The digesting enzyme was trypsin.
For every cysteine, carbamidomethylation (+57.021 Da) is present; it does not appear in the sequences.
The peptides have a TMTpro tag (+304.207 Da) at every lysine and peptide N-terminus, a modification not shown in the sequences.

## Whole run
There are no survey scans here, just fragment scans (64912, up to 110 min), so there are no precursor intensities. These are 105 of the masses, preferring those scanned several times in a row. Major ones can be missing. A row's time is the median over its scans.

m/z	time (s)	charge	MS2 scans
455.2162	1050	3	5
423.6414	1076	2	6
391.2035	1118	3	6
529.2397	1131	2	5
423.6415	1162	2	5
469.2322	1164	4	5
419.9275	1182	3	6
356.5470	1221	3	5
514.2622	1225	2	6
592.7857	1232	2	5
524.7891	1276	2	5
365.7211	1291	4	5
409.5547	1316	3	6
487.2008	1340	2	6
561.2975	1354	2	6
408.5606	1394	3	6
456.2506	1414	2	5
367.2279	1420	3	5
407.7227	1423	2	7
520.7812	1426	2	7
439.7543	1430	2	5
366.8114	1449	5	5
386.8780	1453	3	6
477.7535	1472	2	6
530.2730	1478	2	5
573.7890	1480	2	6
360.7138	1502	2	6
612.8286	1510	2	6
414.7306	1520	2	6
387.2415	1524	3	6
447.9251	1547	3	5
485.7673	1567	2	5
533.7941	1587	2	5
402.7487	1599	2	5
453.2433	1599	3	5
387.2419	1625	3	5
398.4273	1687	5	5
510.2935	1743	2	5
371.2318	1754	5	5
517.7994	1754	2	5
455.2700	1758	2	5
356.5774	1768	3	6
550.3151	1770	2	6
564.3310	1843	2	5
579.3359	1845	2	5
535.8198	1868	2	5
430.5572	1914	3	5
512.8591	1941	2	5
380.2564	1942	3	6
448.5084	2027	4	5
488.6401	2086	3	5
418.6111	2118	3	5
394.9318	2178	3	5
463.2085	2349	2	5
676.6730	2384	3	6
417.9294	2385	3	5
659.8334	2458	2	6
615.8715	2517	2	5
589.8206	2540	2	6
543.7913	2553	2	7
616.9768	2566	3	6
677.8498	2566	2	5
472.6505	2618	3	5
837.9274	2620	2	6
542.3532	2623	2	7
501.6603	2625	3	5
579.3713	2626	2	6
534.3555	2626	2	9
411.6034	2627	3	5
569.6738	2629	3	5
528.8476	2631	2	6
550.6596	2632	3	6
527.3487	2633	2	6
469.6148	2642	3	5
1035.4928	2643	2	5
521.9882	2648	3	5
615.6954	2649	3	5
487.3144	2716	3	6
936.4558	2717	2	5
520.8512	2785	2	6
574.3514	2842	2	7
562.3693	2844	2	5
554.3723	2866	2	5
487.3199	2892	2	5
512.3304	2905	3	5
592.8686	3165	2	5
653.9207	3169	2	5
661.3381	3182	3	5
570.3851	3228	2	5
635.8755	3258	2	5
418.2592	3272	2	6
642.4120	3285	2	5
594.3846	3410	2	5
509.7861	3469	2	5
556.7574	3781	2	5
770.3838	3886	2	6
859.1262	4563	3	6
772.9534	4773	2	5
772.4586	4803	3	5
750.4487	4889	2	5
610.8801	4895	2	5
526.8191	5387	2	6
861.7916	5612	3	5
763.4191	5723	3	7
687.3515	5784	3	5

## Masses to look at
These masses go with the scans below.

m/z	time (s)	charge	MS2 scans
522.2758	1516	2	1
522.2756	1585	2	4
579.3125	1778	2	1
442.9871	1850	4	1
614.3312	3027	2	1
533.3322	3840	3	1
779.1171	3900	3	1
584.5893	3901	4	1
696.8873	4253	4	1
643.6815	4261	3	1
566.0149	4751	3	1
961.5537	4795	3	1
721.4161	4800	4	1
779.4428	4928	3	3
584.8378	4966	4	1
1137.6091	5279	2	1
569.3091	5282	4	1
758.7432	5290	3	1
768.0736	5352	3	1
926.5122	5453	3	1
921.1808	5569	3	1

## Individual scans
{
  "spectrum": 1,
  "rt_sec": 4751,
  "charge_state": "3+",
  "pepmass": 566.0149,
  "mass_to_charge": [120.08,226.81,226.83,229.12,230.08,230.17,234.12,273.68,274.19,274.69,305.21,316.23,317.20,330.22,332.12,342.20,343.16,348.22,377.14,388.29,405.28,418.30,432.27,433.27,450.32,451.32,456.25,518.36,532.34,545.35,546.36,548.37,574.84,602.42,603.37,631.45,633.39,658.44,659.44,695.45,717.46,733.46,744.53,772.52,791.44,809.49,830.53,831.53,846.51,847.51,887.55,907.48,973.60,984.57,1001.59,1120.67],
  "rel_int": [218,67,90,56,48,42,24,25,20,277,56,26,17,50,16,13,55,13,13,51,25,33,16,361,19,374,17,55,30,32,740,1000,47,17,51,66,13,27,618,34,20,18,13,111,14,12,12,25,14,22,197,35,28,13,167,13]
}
Ion assignments:
- 451.32: y1
- 548.37: y2
- 274.69: y2++
- 695.45: y3
- 348.22: y3++
- 809.49: y4
- 433.27: b1
- 546.36: b2
- 659.44: b3
- 772.52: b4
- 887.55: b5
- 1001.59: b6
- 907.48: y5-NH3
- 984.57: b6-NH3
- 405.28: a1
- 518.36: a2
- 631.45: a3
- 744.53: a4
- 973.60: a6
- 229.12: int(ID)
- 230.08: int(DN)
- 342.20: int(IID)
- 343.16: int(IDN)
- 377.14: int(DNF)
- 120.08: Imm-F
- 305.21: tag ion
Candidates, best first: {"QLIIDNFPK": 0.99}

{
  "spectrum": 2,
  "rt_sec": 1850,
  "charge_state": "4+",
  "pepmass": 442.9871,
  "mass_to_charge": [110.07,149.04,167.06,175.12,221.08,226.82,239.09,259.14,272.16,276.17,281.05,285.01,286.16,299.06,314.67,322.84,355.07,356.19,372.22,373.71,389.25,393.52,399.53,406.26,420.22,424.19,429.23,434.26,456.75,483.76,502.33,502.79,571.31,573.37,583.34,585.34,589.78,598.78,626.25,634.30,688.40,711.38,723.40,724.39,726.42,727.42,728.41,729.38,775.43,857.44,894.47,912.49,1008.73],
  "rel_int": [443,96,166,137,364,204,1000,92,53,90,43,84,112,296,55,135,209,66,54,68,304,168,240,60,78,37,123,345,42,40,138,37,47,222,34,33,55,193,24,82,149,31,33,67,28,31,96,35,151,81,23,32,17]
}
Ion assignments:
- 175.12: y1
- 276.17: y2
- 389.25: y3
- 502.33: y4
- 573.37: y5
- 688.40: y6
- 775.43: y7
- 912.49: y8
- 456.75: y8++
- 434.26: b1
- 571.31: b2
- 286.16: b2++
- 314.67: b3++
- 729.38: b4
- 857.44: b5
- 429.23: b5++
- 598.78: b8++
- 399.53: b8+++
- 634.30: b9++
- 259.14: y2-NH3
- 372.22: y3-NH3
- 894.47: y8-H2O
- 711.38: b4-H2O
- 356.19: b4-H2O++
- 420.22: b5-H2O++
- 589.78: b8-H2O++
- 406.26: a1
- 424.19: int(HGTQ)
- 110.07: Imm-H
Candidates, best first: {"EHGTQHSDAILTR": 0.99}

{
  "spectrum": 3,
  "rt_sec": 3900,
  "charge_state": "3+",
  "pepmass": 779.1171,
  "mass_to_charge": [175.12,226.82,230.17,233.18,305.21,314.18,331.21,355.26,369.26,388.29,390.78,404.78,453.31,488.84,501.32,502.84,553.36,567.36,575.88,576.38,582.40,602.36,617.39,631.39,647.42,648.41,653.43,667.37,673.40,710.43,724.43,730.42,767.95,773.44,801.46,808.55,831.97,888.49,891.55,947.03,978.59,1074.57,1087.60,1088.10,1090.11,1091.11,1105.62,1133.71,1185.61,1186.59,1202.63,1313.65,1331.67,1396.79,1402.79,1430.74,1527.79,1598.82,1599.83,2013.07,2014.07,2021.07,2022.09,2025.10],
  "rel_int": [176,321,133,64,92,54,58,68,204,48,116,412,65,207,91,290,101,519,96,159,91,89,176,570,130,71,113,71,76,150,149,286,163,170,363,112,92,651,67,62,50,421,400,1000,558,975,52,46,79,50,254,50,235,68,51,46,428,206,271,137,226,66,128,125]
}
Ion assignments:
- 175.12: y1
- 331.21: y3
- 501.32: y5
- 602.36: y6
- 673.40: y7
- 730.42: y8
- 801.46: y9
- 888.49: y10
- 1074.57: y11
- 1202.63: y12
- 1331.67: y13
- 1430.74: y14
- 1527.79: y15
- 1598.82: y16
- 369.26: b1++
- 808.55: b2
- 404.78: b2++
- 453.31: b3++
- 502.84: b4++
- 1133.71: b5
- 567.36: b5++
- 631.39: b6++
- 724.43: b7++
- 767.95: b8++
- 831.97: b10++
- 314.18: y3-NH3
- 1185.61: y12-NH3
- 1313.65: y13-H2O
- 773.44: parent-NH3+++
- 305.21: tag ion
- 1599.83: y16 13C
Candidates, best first: {"KAPVEQWSAGATGLGVR": 0.99}

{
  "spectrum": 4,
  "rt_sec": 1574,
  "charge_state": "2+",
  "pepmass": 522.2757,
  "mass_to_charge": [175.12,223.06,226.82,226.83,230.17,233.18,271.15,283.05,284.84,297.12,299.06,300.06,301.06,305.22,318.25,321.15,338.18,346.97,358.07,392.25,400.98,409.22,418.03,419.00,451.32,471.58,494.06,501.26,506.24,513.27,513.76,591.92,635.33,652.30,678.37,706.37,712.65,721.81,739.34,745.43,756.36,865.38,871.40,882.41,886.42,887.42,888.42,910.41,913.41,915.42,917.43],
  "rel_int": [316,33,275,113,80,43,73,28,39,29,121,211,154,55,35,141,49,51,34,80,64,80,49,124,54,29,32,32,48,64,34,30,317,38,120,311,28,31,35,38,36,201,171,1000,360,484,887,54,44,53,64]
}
Ion assignments:
- 175.12: y1
- 338.18: y2
- 409.22: y3
- 652.30: y6
- 392.25: b1
- 635.33: b4
- 706.37: b5
- 321.15: y2-NH3
- 678.37: a5
- 513.27: parent-H2O++
- 513.76: parent-NH3++
- 305.22: tag ion
Candidates, best first: {"SGGEAYR": 0.35}

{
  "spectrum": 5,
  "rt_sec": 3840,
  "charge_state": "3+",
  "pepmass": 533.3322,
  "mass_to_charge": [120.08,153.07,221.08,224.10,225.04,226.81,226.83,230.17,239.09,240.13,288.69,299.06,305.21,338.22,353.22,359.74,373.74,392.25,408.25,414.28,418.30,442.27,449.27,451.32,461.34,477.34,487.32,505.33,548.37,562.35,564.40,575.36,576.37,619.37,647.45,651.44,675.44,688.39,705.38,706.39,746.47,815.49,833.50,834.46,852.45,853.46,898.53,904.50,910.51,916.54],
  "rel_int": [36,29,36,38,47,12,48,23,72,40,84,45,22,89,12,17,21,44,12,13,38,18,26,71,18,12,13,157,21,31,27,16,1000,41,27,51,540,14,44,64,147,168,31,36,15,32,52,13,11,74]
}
Ion assignments:
- 451.32: y1
- 564.40: y2
- 651.44: y3
- 575.36: y8++
- 392.25: b1
- 449.27: b2
- 562.35: b3
- 619.37: b4
- 834.46: b6
- 688.39: b5-H2O
- 305.21: tag ion
Candidates, best first: {"SGLGSQISLK": 0.90}

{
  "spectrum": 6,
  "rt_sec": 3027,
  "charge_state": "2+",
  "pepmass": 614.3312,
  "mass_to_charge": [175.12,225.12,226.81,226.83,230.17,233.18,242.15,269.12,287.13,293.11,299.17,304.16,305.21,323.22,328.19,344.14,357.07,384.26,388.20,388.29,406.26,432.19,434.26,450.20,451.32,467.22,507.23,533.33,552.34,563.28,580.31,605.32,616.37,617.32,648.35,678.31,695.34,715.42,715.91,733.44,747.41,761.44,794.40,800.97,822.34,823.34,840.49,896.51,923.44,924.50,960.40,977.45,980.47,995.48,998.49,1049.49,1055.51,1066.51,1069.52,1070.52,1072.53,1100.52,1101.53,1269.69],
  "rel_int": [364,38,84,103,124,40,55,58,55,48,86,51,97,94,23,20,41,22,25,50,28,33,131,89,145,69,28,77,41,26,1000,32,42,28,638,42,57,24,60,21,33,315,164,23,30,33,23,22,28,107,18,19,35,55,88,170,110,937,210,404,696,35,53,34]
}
Ion assignments:
- 175.12: y1
- 304.16: y2
- 467.22: y3
- 580.31: y4
- 695.34: y5
- 794.40: y6
- 434.26: b1
- 533.33: b2
- 648.35: b3
- 761.44: b4
- 924.50: b5
- 287.13: y2-NH3
- 450.20: y3-NH3
- 563.28: y4-NH3
- 678.31: y5-NH3
- 406.26: a1
- 733.44: a4
- 896.51: a5
- 605.32: parent-H2O++
- 293.11: int(YE)
- 328.19: int(VDL)
- 305.21: tag ion
Candidates, best first: {"EVDLYER": 0.99}

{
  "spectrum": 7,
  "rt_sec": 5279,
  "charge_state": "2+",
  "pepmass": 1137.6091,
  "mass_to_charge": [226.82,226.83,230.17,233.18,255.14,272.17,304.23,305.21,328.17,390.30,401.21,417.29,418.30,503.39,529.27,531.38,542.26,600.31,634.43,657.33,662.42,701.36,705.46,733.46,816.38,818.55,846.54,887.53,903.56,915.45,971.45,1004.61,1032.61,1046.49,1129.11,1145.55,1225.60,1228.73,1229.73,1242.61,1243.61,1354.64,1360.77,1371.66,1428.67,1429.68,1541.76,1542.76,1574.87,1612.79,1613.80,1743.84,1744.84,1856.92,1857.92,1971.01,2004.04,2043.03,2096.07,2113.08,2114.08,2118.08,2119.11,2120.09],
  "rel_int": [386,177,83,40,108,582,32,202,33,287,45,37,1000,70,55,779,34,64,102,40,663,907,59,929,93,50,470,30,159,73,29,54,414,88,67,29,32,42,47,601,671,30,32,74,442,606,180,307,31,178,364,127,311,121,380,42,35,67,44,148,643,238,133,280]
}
Ion assignments:
- 272.17: y2
- 401.21: y3
- 529.27: y4
- 600.31: y5
- 701.36: y6
- 816.38: y7
- 915.45: y8
- 1046.49: y9
- 1242.61: y11
- 1371.66: y12
- 1428.67: y13
- 1541.76: y14
- 1612.79: y15
- 1743.84: y16
- 1856.92: y17
- 418.30: b1
- 531.38: b2
- 662.42: b3
- 733.46: b4
- 846.54: b5
- 903.56: b6
- 1032.61: b7
- 1228.73: b9
- 255.14: y2-NH3
- 390.30: a1
- 503.39: a2
- 634.43: a3
- 705.46: a4
- 818.55: a5
- 1004.61: a7
- 1129.11: parent-NH3++
- 328.17: int(PVM)
- 542.26: int(PVMVD)
- 305.21: tag ion
- 1229.73: b9 13C
- 1243.61: y11 13C
- 1429.68: y13 13C
- 1542.76: y14 13C
Candidates, best first: {"LLMAIGEPVMVDTAQEPR": 0.99}

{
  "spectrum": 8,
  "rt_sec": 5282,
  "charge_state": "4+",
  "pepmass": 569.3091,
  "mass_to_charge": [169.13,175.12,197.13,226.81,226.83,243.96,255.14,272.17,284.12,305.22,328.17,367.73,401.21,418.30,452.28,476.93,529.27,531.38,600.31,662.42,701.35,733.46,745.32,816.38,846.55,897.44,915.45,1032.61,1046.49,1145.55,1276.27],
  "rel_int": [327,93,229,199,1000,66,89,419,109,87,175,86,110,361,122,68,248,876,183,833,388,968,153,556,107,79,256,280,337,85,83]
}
The same neutral mass as scan 7, at another charge and at about the same time. Recurring here: that scan's y2, y3, y4, y5, y6, y7, y8 and y9.
Ion assignments:
- 175.12: y1
- 272.17: y2
- 401.21: y3
- 529.27: y4
- 600.31: y5
- 701.35: y6
- 816.38: y7
- 915.45: y8
- 1046.49: y9
- 1145.55: y10
- 418.30: b1
- 531.38: b2
- 662.42: b3
- 733.46: b4
- 846.55: b5
- 1032.61: b7
- 255.14: y2-NH3
- 897.44: y8-H2O
- 169.13: int(PV-CO)
- 197.13: int(PV)
- 284.12: int(GEP)
- 328.17: int(PVM)
- 305.22: tag ion
Candidates, best first: {"LLMAIGEPVMVDTAQEPR": 0.99}

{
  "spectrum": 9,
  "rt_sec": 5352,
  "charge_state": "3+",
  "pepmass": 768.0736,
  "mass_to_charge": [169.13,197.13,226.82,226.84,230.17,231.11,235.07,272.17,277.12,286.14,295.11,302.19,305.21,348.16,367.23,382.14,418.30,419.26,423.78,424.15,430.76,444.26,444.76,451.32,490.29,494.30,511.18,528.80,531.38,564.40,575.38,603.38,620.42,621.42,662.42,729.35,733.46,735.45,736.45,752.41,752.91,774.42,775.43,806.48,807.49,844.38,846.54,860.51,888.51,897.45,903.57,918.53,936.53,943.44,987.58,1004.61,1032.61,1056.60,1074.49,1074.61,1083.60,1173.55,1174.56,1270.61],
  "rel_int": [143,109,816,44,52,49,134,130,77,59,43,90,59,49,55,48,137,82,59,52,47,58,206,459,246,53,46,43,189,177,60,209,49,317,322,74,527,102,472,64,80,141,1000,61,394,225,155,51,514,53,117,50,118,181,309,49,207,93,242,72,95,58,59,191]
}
Against scan 8, this peptide measures about 27.99 Da heavier. Shared peaks include that scan's b1, b2, b3, b4, b5, b7 and y2. Moved by the same mass: that scan's y6 to 729.35, y7 to 844.38, y8 to 943.44, y9 to 1074.49, y10 to 1173.55.
Ion assignments:
- 272.17: y2
- 729.35: y6
- 844.38: y7
- 943.44: y8
- 1074.49: y9
- 1173.55: y10
- 1270.61: y11
- 418.30: b1
- 531.38: b2
- 662.42: b3
- 733.46: b4
- 846.54: b5
- 903.57: b6
- 1032.61: b7
- 1004.61: a7
- 305.21: tag ion
- 1174.56: y10 13C
Candidates, best first: {"LLMAIGEPVMVDT[Formyl]AQEPR": 0.85}

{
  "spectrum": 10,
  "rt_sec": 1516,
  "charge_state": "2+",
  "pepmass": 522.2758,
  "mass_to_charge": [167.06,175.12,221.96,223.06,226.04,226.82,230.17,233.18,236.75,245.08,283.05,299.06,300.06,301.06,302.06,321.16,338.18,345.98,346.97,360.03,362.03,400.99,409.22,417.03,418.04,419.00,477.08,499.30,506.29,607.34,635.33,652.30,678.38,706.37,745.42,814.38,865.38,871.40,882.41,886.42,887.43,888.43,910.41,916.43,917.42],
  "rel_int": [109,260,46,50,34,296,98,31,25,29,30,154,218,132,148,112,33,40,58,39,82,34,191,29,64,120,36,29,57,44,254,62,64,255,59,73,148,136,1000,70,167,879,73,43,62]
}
Ion assignments:
- 175.12: y1
- 338.18: y2
- 409.22: y3
- 652.30: y6
- 506.29: b3
- 635.33: b4
- 706.37: b5
- 321.16: y2-NH3
- 607.34: a4
- 678.38: a5
Candidates, best first: {"SGGEAYR": 0.75}

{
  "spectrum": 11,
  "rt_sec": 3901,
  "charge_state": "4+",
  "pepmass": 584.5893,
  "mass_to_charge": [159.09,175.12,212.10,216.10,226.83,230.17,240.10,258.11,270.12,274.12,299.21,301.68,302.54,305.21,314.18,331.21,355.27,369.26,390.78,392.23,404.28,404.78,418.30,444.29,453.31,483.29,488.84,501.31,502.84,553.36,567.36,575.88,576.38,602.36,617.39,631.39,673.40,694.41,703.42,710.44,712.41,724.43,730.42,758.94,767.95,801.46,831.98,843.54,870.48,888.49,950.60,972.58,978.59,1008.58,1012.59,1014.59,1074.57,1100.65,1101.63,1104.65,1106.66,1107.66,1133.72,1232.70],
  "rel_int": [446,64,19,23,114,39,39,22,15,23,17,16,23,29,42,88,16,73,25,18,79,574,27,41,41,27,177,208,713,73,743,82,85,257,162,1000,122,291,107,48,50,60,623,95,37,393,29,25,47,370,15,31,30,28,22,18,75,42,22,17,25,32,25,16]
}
Same neutral mass as scan 3, at another charge and at about the same time. The peaks in common include scan 3's y3, y5, y6, y7, y8, y9, y10 and y11.
Ion assignments:
- 175.12: y1
- 331.21: y3
- 444.29: y4
- 501.31: y5
- 602.36: y6
- 301.68: y6++
- 673.40: y7
- 730.42: y8
- 801.46: y9
- 888.49: y10
- 1074.57: y11
- 369.26: b1++
- 404.78: b2++
- 453.31: b3++
- 502.84: b4++
- 1133.72: b5
- 567.36: b5++
- 631.39: b6++
- 724.43: b7++
- 767.95: b8++
- 831.98: b10++
- 314.18: y3-NH3
- 712.41: y8-H2O
- 392.23: y9-H2O++
- 870.48: y10-H2O
- 758.94: b8-H2O++
- 216.10: int(SAG)
- 240.10: int(EQ-H2O)
- 258.11: int(EQ)
- 274.12: int(WS)
- 159.09: Imm-W
- 305.21: tag ion
Candidates, best first: {"KAPVEQWSAGATGLGVR": 0.99}

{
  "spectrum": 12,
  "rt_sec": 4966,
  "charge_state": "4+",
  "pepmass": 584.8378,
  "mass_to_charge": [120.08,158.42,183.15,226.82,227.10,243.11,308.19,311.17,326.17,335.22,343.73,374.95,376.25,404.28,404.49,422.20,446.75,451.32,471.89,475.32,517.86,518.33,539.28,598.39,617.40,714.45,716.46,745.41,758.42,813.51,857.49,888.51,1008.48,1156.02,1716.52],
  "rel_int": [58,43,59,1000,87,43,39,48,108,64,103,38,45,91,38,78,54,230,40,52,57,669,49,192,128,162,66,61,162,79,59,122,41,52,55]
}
Ion assignments:
- 451.32: y1
- 598.39: y2
- 758.42: y3
- 857.49: y4
- 404.28: b1
- 518.33: b2
- 714.45: b4
- 813.51: b5
- 326.17: int(VPE)
- 539.28: int(PEVVN)
- 120.08: Imm-F
Candidates, best first: {"VNPVVPEVVNQVCFK": 0.99}

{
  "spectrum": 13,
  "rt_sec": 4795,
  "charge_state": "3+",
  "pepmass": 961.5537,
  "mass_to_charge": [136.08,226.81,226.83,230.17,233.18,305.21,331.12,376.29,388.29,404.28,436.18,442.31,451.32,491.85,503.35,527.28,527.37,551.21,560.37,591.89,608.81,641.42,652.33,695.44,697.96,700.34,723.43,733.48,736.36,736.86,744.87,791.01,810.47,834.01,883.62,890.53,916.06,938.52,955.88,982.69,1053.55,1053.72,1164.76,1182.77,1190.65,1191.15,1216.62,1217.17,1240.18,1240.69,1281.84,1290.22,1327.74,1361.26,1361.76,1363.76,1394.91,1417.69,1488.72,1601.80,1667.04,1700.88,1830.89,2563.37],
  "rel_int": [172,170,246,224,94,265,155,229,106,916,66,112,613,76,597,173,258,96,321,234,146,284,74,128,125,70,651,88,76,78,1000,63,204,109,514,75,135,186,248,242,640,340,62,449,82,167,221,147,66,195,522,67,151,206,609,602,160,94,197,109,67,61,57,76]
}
Ion assignments:
- 451.32: y1
- 883.62: y2
- 442.31: y2++
- 982.69: y3
- 491.85: y3++
- 1053.72: y4
- 527.37: y4++
- 1182.77: y5
- 591.89: y5++
- 1281.84: y6
- 641.42: y6++
- 1394.91: y7
- 697.96: y7++
- 733.48: y8++
- 1667.04: y10
- 834.01: y10++
- 1190.65: y16++
- 1240.18: y17++
- 404.28: b1
- 503.35: b2
- 560.37: b3
- 723.43: b4
- 810.47: b5
- 938.52: b6
- 1053.55: b7
- 1216.62: b8
- 1417.69: b10
- 1488.72: b11
- 1601.80: b12
- 1700.88: b13
- 1164.76: y5-H2O
- 376.29: a1
- 695.44: a4
- 955.88: parent-NH3+++
- 331.12: int(SQD)
- 436.18: int(GYSQ)
- 136.08: Imm-Y
- 305.21: tag ion
- 1191.15: y16++ 13C
Candidates, best first: {"VVGYSQDYSNAIVEAVKK": 0.99}

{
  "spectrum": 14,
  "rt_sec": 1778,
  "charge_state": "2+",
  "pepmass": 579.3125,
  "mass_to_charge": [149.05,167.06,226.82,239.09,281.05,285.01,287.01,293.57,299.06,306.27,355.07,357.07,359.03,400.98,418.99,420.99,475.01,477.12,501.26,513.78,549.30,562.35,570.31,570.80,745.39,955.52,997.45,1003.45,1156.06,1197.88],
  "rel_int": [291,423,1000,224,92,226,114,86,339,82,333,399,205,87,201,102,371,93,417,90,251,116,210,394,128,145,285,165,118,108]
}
Ion assignments: -
Candidates, best first: no reliable match

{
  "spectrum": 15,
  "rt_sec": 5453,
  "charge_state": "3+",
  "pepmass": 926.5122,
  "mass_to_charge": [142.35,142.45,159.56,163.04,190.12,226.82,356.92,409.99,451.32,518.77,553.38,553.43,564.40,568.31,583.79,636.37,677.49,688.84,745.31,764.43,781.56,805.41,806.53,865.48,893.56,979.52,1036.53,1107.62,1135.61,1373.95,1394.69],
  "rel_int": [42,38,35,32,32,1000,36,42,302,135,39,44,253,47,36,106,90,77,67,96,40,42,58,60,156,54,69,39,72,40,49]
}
Ion assignments:
- 451.32: y1
- 564.40: y2
- 677.49: y3
- 806.53: y4
- 893.56: y5
- 636.37: b3
- 764.43: b4
- 865.48: b5
- 979.52: b6
- 1036.53: b7
- 1135.61: b8
- 1394.69: b11
Candidates, best first: {"M[Oxidation]LAQTNGVDSGITYLSELIK": 0.99}

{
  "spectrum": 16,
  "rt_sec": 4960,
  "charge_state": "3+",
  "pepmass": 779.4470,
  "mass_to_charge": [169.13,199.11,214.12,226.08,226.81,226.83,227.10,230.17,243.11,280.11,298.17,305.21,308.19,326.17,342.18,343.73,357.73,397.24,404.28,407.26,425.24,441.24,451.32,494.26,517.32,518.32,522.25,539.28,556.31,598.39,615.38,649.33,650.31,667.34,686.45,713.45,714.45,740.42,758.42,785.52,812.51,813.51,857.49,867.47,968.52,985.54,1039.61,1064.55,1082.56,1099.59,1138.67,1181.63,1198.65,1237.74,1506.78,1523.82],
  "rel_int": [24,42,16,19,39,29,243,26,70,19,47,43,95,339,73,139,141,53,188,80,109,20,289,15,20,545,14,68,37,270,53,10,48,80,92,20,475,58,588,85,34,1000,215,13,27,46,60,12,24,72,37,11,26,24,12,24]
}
Same neutral mass as scan 12, at another charge and at about the same time. The peaks in common include that scan's b1, b2, b4, b5, y1, y2, y3 and y4.
Ion assignments:
- 451.32: y1
- 598.39: y2
- 758.42: y3
- 857.49: y4
- 985.54: y5
- 1099.59: y6
- 1198.65: y7
- 1523.82: y10
- 404.28: b1
- 518.32: b2
- 615.38: b3
- 714.45: b4
- 813.51: b5
- 1039.61: b7
- 1138.67: b8
- 1237.74: b9
- 968.52: y5-NH3
- 1082.56: y6-NH3
- 1181.63: y7-NH3
- 1506.78: y10-NH3
- 686.45: a4
- 785.52: a5
- 199.11: int(PE-CO)
- 214.12: int(VN)
- 227.10: int(PE)
- 243.11: int(NQ)
- 326.17: int(VPE)
- 342.18: int(VNQ)
- 425.24: int(VVPE)
- 441.24: int(VVNQ)
- 539.28: int(PEVVN)
- 667.34: int(PEVVNQ)
- 305.21: tag ion
Candidates, best first: {"VNPVVPEVVNQVCFK": 0.99}

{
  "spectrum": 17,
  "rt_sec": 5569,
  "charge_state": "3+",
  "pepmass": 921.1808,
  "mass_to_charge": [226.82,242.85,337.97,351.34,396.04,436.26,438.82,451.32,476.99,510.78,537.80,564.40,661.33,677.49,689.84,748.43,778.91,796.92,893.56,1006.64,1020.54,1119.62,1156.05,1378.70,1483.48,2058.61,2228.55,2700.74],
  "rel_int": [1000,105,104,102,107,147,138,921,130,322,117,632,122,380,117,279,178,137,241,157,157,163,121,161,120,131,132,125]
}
Compared with scan 15, this peptide measures about 15.99 Da lighter. The peaks in common include that scan's y1, y2, y3 and y5. Moved by the same mass: scan 15's b4 to 748.43, b7 to 1020.54, b8 to 1119.62, b11 to 1378.70.
Ion assignments:
- 451.32: y1
- 564.40: y2
- 677.49: y3
- 893.56: y5
- 1006.64: y6
- 436.26: b1
- 748.43: b4
- 1020.54: b7
- 1119.62: b8
- 1378.70: b11
Candidates, best first: {"MLAQTNGVDSGITYLSELIK": 0.99}

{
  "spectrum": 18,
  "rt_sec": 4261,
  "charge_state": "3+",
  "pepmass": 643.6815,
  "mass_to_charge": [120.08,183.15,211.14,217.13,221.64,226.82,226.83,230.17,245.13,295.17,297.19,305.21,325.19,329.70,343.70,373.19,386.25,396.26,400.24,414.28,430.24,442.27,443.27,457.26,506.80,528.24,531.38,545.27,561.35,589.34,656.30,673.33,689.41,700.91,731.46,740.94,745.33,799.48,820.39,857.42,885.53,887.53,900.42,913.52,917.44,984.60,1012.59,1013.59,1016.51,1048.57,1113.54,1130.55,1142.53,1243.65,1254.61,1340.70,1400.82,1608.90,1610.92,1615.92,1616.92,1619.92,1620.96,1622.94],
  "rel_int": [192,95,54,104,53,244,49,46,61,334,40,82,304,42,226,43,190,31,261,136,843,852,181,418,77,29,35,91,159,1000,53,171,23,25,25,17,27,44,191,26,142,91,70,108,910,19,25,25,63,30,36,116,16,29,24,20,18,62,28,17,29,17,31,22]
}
Ion assignments:
- 430.24: y4
- 545.27: y5
- 673.33: y6
- 820.39: y7
- 917.44: y8
- 1016.51: y9
- 1130.55: y10
- 1243.65: y11
- 1340.70: y12
- 442.27: b1
- 221.64: b1++
- 589.34: b2
- 295.17: b2++
- 343.70: b3++
- 799.48: b4
- 400.24: b4++
- 913.52: b5
- 457.26: b5++
- 1012.59: b6
- 506.80: b6++
- 528.24: y5-NH3
- 656.30: y6-NH3
- 900.42: y8-NH3
- 1113.54: y10-NH3
- 414.28: a1
- 561.35: a2
- 885.53: a5
- 984.60: a6
- 183.15: int(PL-CO)
- 211.14: int(PL)
- 217.13: int(FP-CO)
- 245.13: int(FP)
- 325.19: int(PLN)
- 373.19: int(PFQ)
- 120.08: Imm-F
- 305.21: tag ion
- 1013.59: b6 13C
Candidates, best first: {"HFPLNVPFQN[Deamidated]GPTR": 0.99}

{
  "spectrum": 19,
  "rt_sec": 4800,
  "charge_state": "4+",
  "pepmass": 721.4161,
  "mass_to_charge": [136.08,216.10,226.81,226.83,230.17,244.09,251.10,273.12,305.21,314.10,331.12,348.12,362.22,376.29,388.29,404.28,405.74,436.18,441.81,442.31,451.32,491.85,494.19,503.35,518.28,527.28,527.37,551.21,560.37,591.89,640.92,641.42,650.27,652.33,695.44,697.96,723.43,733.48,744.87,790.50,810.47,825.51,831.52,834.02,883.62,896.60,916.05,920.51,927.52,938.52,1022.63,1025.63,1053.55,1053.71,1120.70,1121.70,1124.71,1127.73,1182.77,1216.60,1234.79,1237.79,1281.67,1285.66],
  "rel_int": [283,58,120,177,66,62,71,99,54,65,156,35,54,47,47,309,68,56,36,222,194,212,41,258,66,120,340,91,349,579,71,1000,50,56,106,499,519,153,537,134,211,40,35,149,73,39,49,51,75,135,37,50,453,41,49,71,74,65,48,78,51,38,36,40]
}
Same neutral mass as scan 13, at another charge and at about the same time. Recurring here: that scan's y3++, y4++, y5, y5++, y6++, y7++, y8++ and y10++.
Ion assignments:
- 451.32: y1
- 883.62: y2
- 442.31: y2++
- 491.85: y3++
- 527.37: y4++
- 1182.77: y5
- 591.89: y5++
- 641.42: y6++
- 697.96: y7++
- 733.48: y8++
- 790.50: y9++
- 834.02: y10++
- 404.28: b1
- 503.35: b2
- 560.37: b3
- 723.43: b4
- 810.47: b5
- 938.52: b6
- 1053.55: b7
- 825.51: y10-NH3++
- 920.51: b6-H2O
- 376.29: a1
- 695.44: a4
- 216.10: int(SQ)
- 244.09: int(QD)
- 251.10: int(YS)
- 273.12: int(SNA)
- 331.12: int(SQD)
- 436.18: int(GYSQ)
- 494.19: int(YSQD)
- 136.08: Imm-Y
- 305.21: tag ion
Candidates, best first: {"VVGYSQDYSNAIVEAVKK": 0.99}

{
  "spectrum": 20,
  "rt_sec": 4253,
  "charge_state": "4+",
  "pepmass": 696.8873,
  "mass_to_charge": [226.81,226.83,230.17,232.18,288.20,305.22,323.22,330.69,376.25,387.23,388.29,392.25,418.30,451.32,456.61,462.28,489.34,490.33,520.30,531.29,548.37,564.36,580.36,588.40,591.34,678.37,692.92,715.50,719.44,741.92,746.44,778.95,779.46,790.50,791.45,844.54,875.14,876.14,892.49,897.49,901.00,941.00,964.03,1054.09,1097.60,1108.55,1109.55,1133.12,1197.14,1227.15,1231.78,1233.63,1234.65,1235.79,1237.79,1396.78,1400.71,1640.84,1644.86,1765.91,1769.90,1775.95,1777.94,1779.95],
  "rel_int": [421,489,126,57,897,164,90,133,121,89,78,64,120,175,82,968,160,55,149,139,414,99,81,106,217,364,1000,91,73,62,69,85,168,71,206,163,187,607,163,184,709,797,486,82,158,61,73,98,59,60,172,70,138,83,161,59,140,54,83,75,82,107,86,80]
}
Ion assignments:
- 692.92: y9++
- 462.28: y9+++
- 897.49: y12++
- 941.00: y13++
- 1054.09: y15++
- 1097.60: y16++
- 1133.12: y17++
- 1197.14: y18++
- 392.25: b1
- 520.30: b2
- 591.34: b3
- 678.37: b4
- 1400.71: b10
- 741.92: y10-NH3++
- 1775.95: y12-H2O
- 305.22: tag ion
Candidates, best first: {"SQASLLSMYDPERLKGPQR": 0.90}

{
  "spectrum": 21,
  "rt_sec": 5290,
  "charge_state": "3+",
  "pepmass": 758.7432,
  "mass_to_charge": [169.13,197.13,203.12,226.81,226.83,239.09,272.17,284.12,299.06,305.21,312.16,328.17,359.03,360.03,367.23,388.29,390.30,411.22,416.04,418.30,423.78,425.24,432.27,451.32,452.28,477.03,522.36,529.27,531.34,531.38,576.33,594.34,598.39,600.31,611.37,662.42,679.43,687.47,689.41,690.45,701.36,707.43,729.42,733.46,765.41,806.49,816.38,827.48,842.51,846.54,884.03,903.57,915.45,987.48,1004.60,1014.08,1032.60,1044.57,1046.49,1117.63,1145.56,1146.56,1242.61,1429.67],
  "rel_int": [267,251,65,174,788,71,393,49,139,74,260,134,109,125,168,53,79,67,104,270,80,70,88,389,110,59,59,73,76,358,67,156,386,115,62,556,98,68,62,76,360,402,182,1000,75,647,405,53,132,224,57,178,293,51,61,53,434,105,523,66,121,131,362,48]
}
The same neutral mass as scan 8, at another charge and at about the same time. Recurring here: that scan's y2, y4, y5, y6, y7, y8, y9 and y10.
Ion assignments:
- 272.17: y2
- 529.27: y4
- 600.31: y5
- 701.36: y6
- 816.38: y7
- 915.45: y8
- 1046.49: y9
- 1145.56: y10
- 1242.61: y11
- 418.30: b1
- 531.38: b2
- 662.42: b3
- 733.46: b4
- 846.54: b5
- 903.57: b6
- 1032.60: b7
- 390.30: a1
- 169.13: int(PV-CO)
- 197.13: int(PV)
- 284.12: int(GEP)
- 328.17: int(PVM)
- 305.21: tag ion
- 1146.56: y10 13C
Candidates, best first: {"LLMAIGEPVMVDTAQEPR": 0.99}

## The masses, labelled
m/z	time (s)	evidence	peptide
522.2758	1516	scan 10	SGGEAYR (uncertain)
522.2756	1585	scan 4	SGGEAYR (only a guess)
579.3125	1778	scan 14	unknown
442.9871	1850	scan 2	EHGTQHSDAILTR
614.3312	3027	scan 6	EVDLYER
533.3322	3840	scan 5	SGLGSQISLK
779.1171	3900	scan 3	KAPVEQWSAGATGLGVR
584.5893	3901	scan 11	KAPVEQWSAGATGLGVR
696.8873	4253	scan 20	SQASLLSMYDPERLKGPQR
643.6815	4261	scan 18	HFPLNVPFQN[Deamidated]GPTR
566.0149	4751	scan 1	QLIIDNFPK
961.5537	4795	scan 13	VVGYSQDYSNAIVEAVKK
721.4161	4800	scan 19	VVGYSQDYSNAIVEAVKK
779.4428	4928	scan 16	VNPVVPEVVNQVCFK
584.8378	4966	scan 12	VNPVVPEVVNQVCFK
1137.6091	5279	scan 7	LLMAIGEPVMVDTAQEPR
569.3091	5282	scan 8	LLMAIGEPVMVDTAQEPR
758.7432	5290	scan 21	LLMAIGEPVMVDTAQEPR
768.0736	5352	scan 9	LLMAIGEPVMVDT[Formyl]AQEPR
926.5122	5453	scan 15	M[Oxidation]LAQTNGVDSGITYLSELIK
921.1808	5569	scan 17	MLAQTNGVDSGITYLSELIK